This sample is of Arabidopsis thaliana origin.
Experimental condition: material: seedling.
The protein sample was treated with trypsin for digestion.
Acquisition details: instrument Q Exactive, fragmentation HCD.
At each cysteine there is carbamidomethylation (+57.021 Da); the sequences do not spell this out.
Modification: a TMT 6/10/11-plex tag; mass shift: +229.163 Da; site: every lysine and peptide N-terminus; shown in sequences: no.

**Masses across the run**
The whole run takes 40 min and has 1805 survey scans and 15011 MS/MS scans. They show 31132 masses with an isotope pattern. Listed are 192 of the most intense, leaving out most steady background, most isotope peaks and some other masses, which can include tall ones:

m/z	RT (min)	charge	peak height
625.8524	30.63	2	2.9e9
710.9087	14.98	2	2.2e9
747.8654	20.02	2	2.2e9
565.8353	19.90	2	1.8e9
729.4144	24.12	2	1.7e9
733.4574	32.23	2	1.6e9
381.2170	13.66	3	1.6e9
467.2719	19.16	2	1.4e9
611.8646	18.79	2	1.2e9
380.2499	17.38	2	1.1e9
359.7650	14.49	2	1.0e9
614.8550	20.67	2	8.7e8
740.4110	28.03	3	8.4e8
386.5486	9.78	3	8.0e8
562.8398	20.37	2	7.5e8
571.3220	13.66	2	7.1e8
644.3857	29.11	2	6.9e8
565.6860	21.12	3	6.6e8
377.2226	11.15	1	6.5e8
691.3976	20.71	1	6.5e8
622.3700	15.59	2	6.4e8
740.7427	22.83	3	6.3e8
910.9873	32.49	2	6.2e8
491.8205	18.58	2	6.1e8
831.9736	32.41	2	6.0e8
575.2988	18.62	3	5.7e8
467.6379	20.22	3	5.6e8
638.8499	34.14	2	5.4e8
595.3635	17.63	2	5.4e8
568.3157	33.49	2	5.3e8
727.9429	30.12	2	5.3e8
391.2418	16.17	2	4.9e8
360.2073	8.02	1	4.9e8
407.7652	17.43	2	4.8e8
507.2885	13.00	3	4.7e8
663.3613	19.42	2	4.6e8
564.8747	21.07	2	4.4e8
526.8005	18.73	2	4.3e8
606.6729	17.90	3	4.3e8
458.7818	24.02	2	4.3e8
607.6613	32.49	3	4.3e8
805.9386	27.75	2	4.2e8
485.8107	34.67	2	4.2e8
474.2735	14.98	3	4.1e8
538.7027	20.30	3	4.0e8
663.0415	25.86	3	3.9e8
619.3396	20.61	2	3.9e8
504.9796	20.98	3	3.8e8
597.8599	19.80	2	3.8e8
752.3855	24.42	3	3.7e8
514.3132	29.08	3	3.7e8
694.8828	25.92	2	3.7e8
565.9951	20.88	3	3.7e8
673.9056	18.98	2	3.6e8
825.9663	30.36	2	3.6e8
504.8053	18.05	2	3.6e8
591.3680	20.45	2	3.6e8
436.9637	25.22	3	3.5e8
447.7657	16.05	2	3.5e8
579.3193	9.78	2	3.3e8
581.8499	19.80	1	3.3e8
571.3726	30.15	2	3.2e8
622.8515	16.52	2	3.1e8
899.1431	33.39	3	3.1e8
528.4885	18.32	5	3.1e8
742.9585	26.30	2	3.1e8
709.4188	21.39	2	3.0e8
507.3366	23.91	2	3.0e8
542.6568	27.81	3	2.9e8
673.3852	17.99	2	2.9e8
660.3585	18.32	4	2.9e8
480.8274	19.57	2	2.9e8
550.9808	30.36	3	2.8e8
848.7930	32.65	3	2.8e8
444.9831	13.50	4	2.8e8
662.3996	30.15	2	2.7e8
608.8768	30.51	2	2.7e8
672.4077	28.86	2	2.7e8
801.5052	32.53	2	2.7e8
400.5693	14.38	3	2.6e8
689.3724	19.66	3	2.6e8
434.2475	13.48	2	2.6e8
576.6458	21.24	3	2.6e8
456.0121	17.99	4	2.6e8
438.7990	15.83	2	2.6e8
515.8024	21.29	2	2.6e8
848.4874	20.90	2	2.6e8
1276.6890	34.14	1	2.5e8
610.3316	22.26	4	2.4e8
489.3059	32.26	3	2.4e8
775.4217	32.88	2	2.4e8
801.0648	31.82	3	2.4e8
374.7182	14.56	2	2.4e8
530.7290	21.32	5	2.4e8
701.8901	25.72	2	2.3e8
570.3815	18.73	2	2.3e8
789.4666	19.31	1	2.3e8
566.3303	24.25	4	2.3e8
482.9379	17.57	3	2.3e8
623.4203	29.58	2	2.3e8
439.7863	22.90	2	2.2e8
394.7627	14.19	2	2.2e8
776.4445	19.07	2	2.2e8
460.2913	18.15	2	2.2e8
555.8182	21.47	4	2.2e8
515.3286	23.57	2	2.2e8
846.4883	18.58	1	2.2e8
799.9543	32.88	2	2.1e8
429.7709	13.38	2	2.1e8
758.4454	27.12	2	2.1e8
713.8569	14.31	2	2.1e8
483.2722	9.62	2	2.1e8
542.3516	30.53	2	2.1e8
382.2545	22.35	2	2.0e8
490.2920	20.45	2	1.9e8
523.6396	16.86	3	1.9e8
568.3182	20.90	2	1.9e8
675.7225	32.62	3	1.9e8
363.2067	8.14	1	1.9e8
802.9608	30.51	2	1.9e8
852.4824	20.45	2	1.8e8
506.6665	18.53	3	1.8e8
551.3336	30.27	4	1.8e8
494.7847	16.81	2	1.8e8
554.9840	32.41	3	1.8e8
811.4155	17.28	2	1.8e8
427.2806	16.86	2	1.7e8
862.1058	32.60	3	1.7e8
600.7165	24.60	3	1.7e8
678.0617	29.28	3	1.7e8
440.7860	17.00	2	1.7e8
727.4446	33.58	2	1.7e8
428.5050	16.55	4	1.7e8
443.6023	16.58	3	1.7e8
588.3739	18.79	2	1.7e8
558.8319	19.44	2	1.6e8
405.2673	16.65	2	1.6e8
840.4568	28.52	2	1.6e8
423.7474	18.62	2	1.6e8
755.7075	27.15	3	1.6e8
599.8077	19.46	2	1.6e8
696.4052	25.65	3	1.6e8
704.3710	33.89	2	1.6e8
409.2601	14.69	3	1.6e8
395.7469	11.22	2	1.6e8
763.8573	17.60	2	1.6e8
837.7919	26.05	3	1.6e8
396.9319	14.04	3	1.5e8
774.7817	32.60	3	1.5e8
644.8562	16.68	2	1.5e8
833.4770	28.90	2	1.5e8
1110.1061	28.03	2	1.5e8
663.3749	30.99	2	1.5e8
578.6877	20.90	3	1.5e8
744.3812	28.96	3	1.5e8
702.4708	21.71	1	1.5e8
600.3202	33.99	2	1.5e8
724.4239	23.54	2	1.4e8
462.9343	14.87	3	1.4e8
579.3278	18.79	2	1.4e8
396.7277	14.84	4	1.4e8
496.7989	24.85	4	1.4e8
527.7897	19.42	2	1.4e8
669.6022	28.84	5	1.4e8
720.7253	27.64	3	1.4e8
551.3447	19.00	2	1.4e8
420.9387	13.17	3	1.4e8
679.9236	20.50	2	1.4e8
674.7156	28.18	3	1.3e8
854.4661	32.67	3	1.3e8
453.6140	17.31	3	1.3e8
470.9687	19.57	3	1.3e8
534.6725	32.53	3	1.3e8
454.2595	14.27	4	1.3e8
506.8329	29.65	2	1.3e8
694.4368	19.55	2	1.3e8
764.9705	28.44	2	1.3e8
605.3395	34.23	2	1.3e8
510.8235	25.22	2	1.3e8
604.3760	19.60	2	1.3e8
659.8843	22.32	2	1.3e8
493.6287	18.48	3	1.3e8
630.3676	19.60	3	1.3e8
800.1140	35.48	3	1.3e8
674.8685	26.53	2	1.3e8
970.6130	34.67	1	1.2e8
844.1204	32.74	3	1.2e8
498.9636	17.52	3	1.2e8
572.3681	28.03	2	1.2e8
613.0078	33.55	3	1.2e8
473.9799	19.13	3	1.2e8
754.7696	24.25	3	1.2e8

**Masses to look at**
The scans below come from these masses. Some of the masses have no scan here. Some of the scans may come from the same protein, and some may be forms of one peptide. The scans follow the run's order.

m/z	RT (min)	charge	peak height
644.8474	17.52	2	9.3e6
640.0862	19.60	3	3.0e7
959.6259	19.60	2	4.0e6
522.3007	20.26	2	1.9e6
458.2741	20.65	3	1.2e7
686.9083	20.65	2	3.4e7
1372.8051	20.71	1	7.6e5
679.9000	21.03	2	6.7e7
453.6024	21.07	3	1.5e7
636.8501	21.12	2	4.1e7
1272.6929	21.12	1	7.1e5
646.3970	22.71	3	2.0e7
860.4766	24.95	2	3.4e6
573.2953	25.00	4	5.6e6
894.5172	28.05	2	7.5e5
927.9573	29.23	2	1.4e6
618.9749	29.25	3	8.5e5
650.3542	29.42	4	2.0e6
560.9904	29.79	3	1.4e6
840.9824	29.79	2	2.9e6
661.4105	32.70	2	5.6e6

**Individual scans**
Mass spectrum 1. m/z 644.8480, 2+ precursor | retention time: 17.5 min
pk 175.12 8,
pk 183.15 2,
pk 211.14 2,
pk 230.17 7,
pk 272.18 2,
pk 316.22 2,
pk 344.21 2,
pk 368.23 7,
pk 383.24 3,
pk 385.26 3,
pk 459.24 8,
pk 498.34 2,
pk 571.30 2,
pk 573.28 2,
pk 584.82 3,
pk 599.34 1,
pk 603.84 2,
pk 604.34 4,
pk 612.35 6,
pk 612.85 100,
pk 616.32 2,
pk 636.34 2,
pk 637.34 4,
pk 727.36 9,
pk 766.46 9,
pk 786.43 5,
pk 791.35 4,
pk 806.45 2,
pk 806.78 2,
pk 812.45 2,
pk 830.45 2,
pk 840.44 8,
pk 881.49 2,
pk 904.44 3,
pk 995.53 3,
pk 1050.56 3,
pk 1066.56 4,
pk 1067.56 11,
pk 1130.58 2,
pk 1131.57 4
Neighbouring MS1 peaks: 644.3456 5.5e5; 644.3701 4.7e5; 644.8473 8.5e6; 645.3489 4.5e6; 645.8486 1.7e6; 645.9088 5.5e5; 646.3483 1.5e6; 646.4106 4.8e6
Assigned peaks: 175.12 is y1, 385.26 is y3, 498.34 is y4, 830.45 is y8, 344.21 is b1, 459.24 is b2, 573.28 is b4, 791.35 is b6, 904.44 is b7, 368.23 is y3-NH3, 766.46 is y8-CH4SO, 881.49 is y9-CH4SO, 727.36 is b6-CH4SO, 840.44 is b7-CH4SO, 316.22 is a1, 612.85 is p-CH4SO 2+, 636.34 is p-NH3 2+, 230.17 is cleaved tag
Call: NDGGAM[+15.9949]IPIR
Match probability: 99%
Source protein: S-adenosylmethionine synthase 3 (METK3, Q9SJL8)

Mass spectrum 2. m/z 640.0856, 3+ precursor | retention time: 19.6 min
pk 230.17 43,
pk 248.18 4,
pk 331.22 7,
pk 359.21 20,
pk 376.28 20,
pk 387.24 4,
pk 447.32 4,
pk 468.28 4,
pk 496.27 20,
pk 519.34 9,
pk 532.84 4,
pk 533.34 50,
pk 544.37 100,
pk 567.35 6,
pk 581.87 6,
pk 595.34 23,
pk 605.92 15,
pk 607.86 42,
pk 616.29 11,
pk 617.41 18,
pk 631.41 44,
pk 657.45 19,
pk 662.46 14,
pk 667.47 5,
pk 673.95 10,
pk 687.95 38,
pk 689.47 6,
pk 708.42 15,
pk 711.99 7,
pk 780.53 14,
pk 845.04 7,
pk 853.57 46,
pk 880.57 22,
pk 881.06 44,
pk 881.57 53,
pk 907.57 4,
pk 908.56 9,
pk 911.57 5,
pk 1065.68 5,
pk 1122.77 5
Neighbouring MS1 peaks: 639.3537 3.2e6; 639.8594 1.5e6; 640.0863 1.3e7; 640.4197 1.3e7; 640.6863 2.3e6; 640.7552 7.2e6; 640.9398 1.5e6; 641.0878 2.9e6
Assigned peaks: 376.28 is y1, 447.32 is y2, 544.37 is y3, 657.45 is y4, 853.57 is y6, 605.92 is y7 2+, 662.46 is y8 2+, 711.99 is y9 2+, 780.53 is y10 2+, 359.21 is b1, 496.27 is b2, 595.34 is b3, 708.42 is b4, 1065.68 is b5, 533.34 is b5 2+, 581.87 is b6 2+, 631.41 is b7 2+, 687.95 is b8 2+, 331.22 is a1, 468.28 is a2, 567.35 is a3, 667.47 is internal VIKP, 230.17 is cleaved tag
Call: EHVIKPVIPAK
Match probability: 99%
Source protein: S-adenosylmethionine synthase 3 (METK3, Q9SJL8)

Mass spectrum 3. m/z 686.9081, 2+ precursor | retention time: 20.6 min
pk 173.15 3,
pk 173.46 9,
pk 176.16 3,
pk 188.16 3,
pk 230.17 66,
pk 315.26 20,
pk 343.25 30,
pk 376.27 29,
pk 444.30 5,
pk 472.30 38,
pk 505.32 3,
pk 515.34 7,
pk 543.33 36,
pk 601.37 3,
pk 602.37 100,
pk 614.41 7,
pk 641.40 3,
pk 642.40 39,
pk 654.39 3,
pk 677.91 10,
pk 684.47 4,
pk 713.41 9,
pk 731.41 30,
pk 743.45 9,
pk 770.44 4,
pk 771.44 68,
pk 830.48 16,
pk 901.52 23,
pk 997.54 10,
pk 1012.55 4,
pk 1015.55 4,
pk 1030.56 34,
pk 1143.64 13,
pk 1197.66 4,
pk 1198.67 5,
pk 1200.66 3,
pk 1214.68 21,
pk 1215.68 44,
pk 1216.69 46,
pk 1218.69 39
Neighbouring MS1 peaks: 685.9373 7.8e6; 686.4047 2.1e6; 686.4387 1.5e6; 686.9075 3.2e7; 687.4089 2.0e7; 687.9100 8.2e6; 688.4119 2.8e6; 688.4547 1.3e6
Assigned peaks: 376.27 is y1, 505.32 is y2, 602.37 is y3, 731.41 is y4, 830.48 is y5, 901.52 is y6, 1030.56 is y7, 343.25 is b1, 472.30 is b2, 543.33 is b3, 642.40 is b4, 771.44 is b5, 997.54 is b7, 713.41 is y4-H2O, 1012.55 is y7-H2O, 315.26 is a1, 444.30 is a2, 515.34 is a3, 614.41 is a4, 743.45 is a5, 677.91 is p-H2O 2+, 230.17 is cleaved tag
Call: IEAVEPEK
Match probability: 99%
Source protein: MLP-like protein 34 (MLP34, Q9SSK7) (or a close relative)

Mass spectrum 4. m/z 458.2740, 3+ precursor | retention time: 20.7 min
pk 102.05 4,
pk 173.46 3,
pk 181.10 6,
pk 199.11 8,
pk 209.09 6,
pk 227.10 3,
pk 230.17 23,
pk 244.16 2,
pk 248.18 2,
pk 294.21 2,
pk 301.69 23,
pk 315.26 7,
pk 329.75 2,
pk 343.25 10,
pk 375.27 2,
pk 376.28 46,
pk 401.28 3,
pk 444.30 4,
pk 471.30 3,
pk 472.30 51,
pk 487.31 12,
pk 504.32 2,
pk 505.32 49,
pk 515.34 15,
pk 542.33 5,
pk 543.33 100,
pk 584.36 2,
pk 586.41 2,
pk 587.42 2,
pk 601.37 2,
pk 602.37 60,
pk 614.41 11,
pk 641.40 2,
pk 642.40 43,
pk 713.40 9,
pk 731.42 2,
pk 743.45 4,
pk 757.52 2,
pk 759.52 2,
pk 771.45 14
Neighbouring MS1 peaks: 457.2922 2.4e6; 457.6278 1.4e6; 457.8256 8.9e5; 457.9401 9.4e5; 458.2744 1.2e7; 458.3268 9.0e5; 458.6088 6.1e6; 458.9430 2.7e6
The same neutral mass as scan 3, in a different charge state and at about the same time. Recurring here: scan 3's b2, b3, b4, b5, y1, y2, y3 and y4.
Assigned peaks: 376.28 is y1, 505.32 is y2, 602.37 is y3, 301.69 is y3 2+, 731.42 is y4, 343.25 is b1, 472.30 is b2, 543.33 is b3, 642.40 is b4, 771.45 is b5, 487.31 is y2-H2O, 244.16 is y2-H2O 2+, 584.36 is y3-H2O, 713.40 is y4-H2O, 315.26 is a1, 444.30 is a2, 515.34 is a3, 614.41 is a4, 743.45 is a5, 199.11 is internal EP-CO, 209.09 is internal EP-H2O, 227.10 is internal EP, 102.05 is Imm-E, 230.17 is cleaved tag
Call: IEAVEPEK
Match probability: 99%
Source protein: MLP-like protein 34 (MLP34, Q9SSK7) (or a close relative)

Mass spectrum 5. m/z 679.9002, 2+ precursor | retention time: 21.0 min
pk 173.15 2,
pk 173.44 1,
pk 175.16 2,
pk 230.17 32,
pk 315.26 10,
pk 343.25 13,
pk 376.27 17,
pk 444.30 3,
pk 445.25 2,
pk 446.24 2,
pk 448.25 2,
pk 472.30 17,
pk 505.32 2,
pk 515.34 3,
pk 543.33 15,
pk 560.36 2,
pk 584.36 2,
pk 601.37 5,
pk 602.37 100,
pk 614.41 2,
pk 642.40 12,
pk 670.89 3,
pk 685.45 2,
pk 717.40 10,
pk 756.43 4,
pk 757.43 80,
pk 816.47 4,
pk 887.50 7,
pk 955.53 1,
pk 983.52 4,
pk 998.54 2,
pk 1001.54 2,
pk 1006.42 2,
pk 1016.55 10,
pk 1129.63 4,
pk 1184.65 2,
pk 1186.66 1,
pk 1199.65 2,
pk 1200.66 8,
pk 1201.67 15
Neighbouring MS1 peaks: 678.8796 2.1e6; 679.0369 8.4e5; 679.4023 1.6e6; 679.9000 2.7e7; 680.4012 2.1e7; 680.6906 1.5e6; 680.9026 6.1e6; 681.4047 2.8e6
Assigned peaks: 376.27 is y1, 505.32 is y2, 602.37 is y3, 717.40 is y4, 816.47 is y5, 887.50 is y6, 1016.55 is y7, 343.25 is b1, 472.30 is b2, 543.33 is b3, 642.40 is b4, 757.43 is b5, 983.52 is b7, 584.36 is y3-H2O, 998.54 is y7-H2O, 315.26 is a1, 444.30 is a2, 515.34 is a3, 614.41 is a4, 955.53 is a7, 670.89 is p-H2O 2+, 230.17 is cleaved tag
Call: IEAVDPEK
Match probability: 99%
Source protein: MLP-like protein 34 (MLP34, Q9SSK7) (or a close relative)

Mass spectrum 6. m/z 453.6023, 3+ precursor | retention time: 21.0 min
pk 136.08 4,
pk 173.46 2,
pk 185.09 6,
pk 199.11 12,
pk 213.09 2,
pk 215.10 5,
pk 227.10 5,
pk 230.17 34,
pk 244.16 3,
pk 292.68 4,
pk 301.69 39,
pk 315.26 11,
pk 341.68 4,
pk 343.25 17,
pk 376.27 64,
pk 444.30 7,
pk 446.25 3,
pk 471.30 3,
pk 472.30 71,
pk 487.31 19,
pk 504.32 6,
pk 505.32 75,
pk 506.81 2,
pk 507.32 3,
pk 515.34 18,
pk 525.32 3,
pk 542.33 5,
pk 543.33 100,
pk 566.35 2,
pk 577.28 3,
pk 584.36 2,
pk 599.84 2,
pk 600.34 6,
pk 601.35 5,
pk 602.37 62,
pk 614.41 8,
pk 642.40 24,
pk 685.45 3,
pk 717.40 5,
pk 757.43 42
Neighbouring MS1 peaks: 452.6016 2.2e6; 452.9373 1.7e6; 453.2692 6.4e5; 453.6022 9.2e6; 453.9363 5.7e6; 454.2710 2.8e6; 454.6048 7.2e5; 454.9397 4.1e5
Same neutral mass as scan 5, at another charge and at about the same time. Shared peaks include scan 5's b2, b3, b4, b5, y1, y2, y3 and y4.
Assigned peaks: 376.27 is y1, 505.32 is y2, 602.37 is y3, 301.69 is y3 2+, 717.40 is y4, 343.25 is b1, 472.30 is b2, 543.33 is b3, 642.40 is b4, 757.43 is b5, 487.31 is y2-H2O, 244.16 is y2-H2O 2+, 584.36 is y3-H2O, 292.68 is y3-H2O 2+, 525.32 is b3-H2O, 315.26 is a1, 444.30 is a2, 515.34 is a3, 614.41 is a4, 185.09 is internal DP-CO, 199.11 is internal PE-CO, 213.09 is internal DP, 215.10 is internal VD, 227.10 is internal PE, 230.17 is cleaved tag
Call: IEAVDPEK
Match probability: 99%
Source protein: MLP-like protein 34 (MLP34, Q9SSK7) (or a close relative)

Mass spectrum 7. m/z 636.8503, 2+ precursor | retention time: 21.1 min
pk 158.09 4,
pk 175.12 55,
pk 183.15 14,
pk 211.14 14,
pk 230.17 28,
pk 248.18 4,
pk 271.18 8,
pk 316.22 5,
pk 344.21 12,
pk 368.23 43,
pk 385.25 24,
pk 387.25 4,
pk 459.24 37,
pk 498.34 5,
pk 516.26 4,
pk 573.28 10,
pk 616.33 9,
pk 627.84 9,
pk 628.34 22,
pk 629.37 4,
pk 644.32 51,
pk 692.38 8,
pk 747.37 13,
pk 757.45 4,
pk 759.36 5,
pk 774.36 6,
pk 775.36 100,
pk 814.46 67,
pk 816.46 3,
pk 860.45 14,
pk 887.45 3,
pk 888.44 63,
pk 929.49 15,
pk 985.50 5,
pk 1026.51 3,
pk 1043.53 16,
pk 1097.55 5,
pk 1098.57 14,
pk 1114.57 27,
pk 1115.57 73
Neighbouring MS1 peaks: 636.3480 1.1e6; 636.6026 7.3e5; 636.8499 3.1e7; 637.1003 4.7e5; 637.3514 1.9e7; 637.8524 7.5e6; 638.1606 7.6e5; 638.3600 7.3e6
Against scan 1, this peptide measures about 16.00 Da lighter. The peaks in common include scan 1's b1, b2, b4, y1, y3 and y4. Shifted by that mass: scan 1's b6 to 775.36, b7 to 888.44, y8 to 814.46.
Assigned peaks: 175.12 is y1, 385.25 is y3, 498.34 is y4, 629.37 is y5, 814.46 is y8, 929.49 is y9, 344.21 is b1, 459.24 is b2, 516.26 is b3, 573.28 is b4, 644.32 is b5, 775.36 is b6, 888.44 is b7, 985.50 is b8, 158.09 is y1-NH3, 271.18 is y2-NH3, 368.23 is y3-NH3, 316.22 is a1, 616.33 is a5, 747.37 is a6, 860.45 is a7, 627.84 is p-H2O 2+, 628.34 is p-NH3 2+, 183.15 is internal IP-CO, 211.14 is internal IP, 230.17 is cleaved tag
Call: NDGGAMIPIR
Match probability: 99%
Source protein: S-adenosylmethionine synthase 3 (METK3, Q9SJL8)

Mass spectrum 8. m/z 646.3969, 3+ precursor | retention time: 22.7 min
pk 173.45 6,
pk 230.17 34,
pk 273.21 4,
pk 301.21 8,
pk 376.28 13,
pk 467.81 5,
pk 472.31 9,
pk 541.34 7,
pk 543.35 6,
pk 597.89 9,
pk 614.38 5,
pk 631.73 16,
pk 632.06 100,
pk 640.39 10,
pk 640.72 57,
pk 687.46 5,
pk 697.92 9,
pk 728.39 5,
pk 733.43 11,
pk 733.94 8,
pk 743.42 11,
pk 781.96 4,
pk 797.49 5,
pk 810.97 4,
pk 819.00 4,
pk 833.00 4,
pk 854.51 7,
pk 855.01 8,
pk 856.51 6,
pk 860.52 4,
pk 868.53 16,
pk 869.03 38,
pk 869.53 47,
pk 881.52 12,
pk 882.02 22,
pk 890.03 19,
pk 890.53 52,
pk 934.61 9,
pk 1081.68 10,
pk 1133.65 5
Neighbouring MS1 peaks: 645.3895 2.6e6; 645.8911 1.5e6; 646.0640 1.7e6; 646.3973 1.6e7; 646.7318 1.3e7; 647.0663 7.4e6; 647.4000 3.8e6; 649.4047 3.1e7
Assigned peaks: none made
Call: no peptide assigned

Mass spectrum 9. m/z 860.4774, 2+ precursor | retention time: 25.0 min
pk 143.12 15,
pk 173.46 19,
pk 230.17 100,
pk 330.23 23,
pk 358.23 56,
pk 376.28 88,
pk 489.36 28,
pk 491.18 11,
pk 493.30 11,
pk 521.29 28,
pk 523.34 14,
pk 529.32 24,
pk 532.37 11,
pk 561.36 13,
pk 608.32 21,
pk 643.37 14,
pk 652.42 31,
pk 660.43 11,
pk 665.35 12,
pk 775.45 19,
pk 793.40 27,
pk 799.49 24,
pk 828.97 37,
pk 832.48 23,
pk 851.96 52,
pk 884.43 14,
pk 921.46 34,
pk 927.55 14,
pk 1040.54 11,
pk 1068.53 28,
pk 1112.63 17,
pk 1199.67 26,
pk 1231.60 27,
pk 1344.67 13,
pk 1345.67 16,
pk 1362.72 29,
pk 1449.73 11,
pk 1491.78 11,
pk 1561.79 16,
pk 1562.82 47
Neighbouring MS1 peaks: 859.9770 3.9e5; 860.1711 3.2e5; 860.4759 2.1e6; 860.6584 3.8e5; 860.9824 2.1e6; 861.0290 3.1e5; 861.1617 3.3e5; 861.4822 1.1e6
Assigned peaks: 376.28 is y1, 489.36 is y2, 652.42 is y3, 799.49 is y4, 927.55 is y5, 1112.63 is y7, 1199.67 is y8, 1362.72 is y9, 358.23 is b1, 521.29 is b2, 608.32 is b3, 665.35 is b4, 793.40 is b5, 921.46 is b6, 1068.53 is b7, 1231.60 is b8, 1344.67 is b9, 330.23 is a1, 493.30 is a2, 851.96 is p-NH3 2+, 230.17 is cleaved tag, 1345.67 is b9 isotope
Call: QYSGQQFYLK
Match probability: 99%
Source protein: AT5g66920/MUD21_18 (SKS17, Q8LPS9)

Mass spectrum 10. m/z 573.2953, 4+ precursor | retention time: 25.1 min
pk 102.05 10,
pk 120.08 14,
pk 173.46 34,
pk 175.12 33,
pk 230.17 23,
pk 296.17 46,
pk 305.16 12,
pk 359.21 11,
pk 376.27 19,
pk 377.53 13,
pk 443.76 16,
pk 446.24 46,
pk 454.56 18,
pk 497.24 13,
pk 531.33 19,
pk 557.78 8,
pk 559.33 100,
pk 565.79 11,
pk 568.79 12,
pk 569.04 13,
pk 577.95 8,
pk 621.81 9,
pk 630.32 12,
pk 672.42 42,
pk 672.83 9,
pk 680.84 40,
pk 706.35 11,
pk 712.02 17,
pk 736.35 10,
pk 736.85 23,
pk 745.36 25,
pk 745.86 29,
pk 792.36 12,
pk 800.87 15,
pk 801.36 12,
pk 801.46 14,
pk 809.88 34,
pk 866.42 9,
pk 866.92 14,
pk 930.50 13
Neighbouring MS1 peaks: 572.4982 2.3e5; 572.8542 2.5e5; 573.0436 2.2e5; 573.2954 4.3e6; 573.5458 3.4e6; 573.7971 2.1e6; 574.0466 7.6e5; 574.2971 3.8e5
Assigned peaks: none made
Call: none found

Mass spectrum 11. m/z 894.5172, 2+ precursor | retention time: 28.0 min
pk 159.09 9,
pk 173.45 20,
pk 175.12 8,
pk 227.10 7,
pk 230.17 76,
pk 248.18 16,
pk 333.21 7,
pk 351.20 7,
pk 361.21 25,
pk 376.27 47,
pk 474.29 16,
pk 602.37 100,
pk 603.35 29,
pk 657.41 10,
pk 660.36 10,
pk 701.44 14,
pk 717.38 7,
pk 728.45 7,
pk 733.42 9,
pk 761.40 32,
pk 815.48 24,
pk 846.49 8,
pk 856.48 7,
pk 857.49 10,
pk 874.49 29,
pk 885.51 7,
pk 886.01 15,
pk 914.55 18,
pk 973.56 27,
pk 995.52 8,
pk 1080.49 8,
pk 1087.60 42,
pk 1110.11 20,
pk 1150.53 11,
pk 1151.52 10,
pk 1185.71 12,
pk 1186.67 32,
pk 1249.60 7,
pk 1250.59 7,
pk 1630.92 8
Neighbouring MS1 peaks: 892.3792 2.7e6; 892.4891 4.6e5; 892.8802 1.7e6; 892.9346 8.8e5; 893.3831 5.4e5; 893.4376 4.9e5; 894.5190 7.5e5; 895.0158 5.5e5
Assigned peaks: 376.27 is y1, 602.37 is y3, 701.44 is y4, 815.48 is y5, 914.55 is y6, 1185.71 is y9, 361.21 is b1, 474.29 is b2, 660.36 is b4, 761.40 is b5, 874.49 is b6, 973.56 is b7, 1087.60 is b8, 1186.67 is b9, 856.48 is b6-H2O, 333.21 is a1, 846.49 is a6, 885.51 is p-H2O 2+, 886.01 is p-NH3 2+, 227.10 is internal PE, 230.17 is cleaved tag
Call: MLEGTIVNVPEK
Match probability: 99%
Source protein: CLP protease regulatory subunit CLPX1, mitochondrial (CLPX1, Q9FK07)

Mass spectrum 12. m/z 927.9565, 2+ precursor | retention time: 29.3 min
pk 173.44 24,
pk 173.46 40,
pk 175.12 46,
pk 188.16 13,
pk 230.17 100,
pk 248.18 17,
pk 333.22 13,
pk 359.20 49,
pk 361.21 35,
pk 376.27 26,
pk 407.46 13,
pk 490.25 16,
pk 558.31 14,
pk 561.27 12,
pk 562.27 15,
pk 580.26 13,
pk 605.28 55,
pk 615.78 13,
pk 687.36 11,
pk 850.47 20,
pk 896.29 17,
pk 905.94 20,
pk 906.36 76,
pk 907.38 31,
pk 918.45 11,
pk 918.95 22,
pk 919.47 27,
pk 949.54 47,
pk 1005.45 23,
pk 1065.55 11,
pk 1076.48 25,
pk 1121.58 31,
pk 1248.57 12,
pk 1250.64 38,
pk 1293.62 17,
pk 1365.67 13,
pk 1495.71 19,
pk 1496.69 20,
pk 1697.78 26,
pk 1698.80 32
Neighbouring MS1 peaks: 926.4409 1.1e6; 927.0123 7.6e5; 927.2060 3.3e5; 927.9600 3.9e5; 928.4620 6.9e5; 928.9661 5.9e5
Assigned peaks: 175.12 is y1, 850.47 is y8, 949.54 is y9, 1121.58 is y11, 1250.64 is y12, 1365.67 is y13, 361.21 is b1, 490.25 is b2, 605.28 is b3, 906.36 is b6, 1005.45 is b7, 1076.48 is b8, 1248.57 is b10, 1496.69 is b12, 333.22 is a1, 918.95 is p-H2O 2+, 230.17 is cleaved tag
Call: MEDEGDVATAFTLAR
Match probability: 99%
Source protein: Ribose-phosphate pyrophosphokinase 3, chloroplastic (PRS3, Q93Z66)

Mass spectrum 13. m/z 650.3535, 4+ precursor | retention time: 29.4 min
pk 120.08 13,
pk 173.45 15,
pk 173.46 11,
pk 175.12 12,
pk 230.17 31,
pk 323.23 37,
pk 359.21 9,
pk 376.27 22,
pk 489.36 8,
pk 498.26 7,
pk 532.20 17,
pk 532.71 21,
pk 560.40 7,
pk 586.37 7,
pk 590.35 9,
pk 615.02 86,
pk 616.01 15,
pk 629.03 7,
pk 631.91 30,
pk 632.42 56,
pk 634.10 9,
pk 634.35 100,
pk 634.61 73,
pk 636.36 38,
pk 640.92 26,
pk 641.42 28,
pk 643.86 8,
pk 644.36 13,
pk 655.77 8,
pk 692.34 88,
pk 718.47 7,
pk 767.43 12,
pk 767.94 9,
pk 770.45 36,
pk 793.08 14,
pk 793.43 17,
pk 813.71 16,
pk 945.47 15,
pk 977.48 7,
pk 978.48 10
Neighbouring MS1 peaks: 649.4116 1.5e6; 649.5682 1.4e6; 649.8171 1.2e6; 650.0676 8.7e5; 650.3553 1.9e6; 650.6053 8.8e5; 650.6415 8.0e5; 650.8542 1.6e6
Assigned peaks: 175.12 is y1, 323.23 is y3 2+, 586.37 is y8 2+, 636.36 is y14 3+, 359.21 is b1, 692.34 is b4, 498.26 is b6 2+, 977.48 is b15 2+, 793.43 is y12-H2O 2+, 978.48 is b6-NH3, 634.35 is p-CH4SO 4+, 120.08 is Imm-F, 230.17 is cleaved tag, 634.61 is p-CH4SO 4+ isotope
Call: EAFDFRPGMM[+15.9949]AINLDLKR
Match probability: 50%
Also possible: EAFDFRPGM[+15.9949]MAINLDLKR, probability 40%
Localization is not certain.
Source protein: S-adenosylmethionine synthase 3 (METK3, Q9SJL8)

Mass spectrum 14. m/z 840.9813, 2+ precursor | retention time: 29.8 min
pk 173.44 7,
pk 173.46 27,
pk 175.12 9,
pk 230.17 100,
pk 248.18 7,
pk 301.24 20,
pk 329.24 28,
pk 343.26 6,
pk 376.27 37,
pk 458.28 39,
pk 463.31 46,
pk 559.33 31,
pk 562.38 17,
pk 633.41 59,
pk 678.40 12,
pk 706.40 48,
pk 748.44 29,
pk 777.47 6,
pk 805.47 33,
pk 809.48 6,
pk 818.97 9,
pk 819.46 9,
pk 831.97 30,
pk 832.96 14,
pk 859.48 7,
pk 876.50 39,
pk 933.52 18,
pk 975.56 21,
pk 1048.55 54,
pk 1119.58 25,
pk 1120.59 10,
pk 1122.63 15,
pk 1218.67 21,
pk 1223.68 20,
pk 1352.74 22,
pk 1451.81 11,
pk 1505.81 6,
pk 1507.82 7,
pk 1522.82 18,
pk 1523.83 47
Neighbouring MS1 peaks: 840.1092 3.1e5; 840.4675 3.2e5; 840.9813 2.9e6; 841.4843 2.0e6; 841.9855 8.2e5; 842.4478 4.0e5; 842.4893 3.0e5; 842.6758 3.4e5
Assigned peaks: 376.27 is y1, 463.31 is y2, 562.38 is y3, 633.41 is y4, 748.44 is y5, 876.50 is y6, 975.56 is y7, 1122.63 is y8, 1223.68 is y9, 1352.74 is y10, 329.24 is b1, 458.28 is b2, 559.33 is b3, 706.40 is b4, 805.47 is b5, 933.52 is b6, 1048.55 is b7, 1119.58 is b8, 301.24 is a1, 678.40 is a4, 777.47 is a5, 831.97 is p-H2O 2+, 230.17 is cleaved tag
Call: VETFVQDAVSK
Match probability: 99%
Source protein: Succinate-semialdehyde dehydrogenase, mitochondrial (ALDH5F1, Q9SAK4)

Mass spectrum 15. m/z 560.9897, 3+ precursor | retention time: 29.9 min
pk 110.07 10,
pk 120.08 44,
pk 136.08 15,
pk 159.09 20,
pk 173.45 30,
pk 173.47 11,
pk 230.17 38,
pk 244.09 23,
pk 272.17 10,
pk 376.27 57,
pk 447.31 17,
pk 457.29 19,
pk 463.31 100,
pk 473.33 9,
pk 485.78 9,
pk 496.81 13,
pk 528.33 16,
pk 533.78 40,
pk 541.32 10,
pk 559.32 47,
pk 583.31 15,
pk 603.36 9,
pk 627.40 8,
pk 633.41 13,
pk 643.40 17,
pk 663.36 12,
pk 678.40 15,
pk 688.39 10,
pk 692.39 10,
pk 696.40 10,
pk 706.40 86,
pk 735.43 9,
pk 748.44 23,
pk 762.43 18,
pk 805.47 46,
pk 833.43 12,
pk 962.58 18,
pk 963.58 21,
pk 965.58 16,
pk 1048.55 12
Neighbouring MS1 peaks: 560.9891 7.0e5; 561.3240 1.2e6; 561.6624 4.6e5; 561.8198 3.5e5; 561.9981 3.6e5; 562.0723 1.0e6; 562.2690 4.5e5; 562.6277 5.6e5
The same neutral mass as scan 14, in a different charge state and at about the same time. The peaks in common include that scan's b3, b4, b5, b7, y1, y2, y4 and y5.
Assigned peaks: 376.27 is y1, 463.31 is y2, 633.41 is y4, 748.44 is y5, 559.32 is b3, 706.40 is b4, 805.47 is b5, 1048.55 is b7, 541.32 is b3-H2O, 688.39 is b4-H2O, 678.40 is a4, 244.09 is internal QD, 120.08 is Imm-F, 230.17 is cleaved tag
Call: VETFVQDAVSK
Match probability: 99%
Source protein: Succinate-semialdehyde dehydrogenase, mitochondrial (ALDH5F1, Q9SAK4)

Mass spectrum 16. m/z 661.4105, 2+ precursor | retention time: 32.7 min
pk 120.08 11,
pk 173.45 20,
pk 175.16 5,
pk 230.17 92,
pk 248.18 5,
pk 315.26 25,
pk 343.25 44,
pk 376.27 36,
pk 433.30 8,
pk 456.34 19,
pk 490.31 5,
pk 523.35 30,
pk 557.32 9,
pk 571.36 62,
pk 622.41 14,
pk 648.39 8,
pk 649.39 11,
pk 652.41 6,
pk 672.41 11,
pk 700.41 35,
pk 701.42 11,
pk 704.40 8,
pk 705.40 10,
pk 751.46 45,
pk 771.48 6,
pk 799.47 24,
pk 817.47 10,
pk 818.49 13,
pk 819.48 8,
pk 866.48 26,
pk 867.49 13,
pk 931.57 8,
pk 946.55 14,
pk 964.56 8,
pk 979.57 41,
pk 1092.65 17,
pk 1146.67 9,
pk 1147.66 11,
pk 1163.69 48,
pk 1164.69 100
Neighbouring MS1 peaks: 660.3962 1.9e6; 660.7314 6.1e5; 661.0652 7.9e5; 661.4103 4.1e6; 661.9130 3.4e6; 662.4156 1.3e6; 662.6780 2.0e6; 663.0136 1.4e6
Assigned peaks: 376.27 is y1, 523.35 is y2, 622.41 is y3, 751.46 is y4, 866.48 is y5, 979.57 is y6, 343.25 is b1, 456.34 is b2, 571.36 is b3, 700.41 is b4, 799.47 is b5, 946.55 is b6, 315.26 is a1, 672.41 is a4, 771.48 is a5, 652.41 is p-H2O 2+, 120.08 is Imm-F, 230.17 is cleaved tag
Call: LLDEVFK
Match probability: 99%
Source protein: S-sulfo-L-cysteine synthase (O-acetyl-L-serine-dependent), chloroplastic (CS26, O22682)

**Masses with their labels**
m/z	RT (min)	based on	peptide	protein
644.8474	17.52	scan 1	NDGGAM[+15.9949]IPIR	METK3
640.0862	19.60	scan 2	EHVIKPVIPAK	METK3
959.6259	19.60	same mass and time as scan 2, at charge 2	EHVIKPVIPAK	METK3
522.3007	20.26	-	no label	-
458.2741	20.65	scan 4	IEAVEPEK	MLP34 (or a close relative)
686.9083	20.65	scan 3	IEAVEPEK	MLP34 (or a close relative)
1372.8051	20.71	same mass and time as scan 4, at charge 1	IEAVEPEK	MLP34 (or a close relative)
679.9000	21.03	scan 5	IEAVDPEK	MLP34 (or a close relative)
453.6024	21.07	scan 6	IEAVDPEK	MLP34 (or a close relative)
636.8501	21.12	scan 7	NDGGAMIPIR	METK3
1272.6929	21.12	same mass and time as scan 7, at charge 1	NDGGAMIPIR	METK3
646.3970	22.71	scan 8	no label	-
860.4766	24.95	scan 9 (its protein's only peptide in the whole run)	QYSGQQFYLK	SKS17 (rests on one peptide)
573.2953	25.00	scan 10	no label	-
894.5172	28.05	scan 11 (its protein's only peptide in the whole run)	MLEGTIVNVPEK	CLPX1 (rests on one peptide)
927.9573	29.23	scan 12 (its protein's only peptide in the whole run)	MEDEGDVATAFTLAR	PRS3 (rests on one peptide)
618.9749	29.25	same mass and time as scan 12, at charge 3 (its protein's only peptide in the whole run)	MEDEGDVATAFTLAR	PRS3 (rests on one peptide)
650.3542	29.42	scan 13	EAFDFRPGMM[+15.9949]AINLDLKR (site uncertain)	METK3
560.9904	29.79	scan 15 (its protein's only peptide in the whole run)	VETFVQDAVSK	ALDH5F1 (rests on one peptide)
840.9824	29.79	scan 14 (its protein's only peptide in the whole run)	VETFVQDAVSK	ALDH5F1 (rests on one peptide)
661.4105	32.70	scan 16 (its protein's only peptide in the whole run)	LLDEVFK	CS26 (rests on one peptide)

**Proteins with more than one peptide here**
- Scans 1, 2, 7 and 13: 3 peptides of S-adenosylmethionine synthase 3 (METK3, Q9SJL8). These scans cover residues 178-187, 212-222 and 339-356 of its 390 residues.
- Scans 3, 4, 5 and 6: 2 peptides of MLP-like protein 34 (MLP34, Q9SSK7). These scans cover residues 79-86 and 235-242 of its 316 residues. Each could also come from a close relative.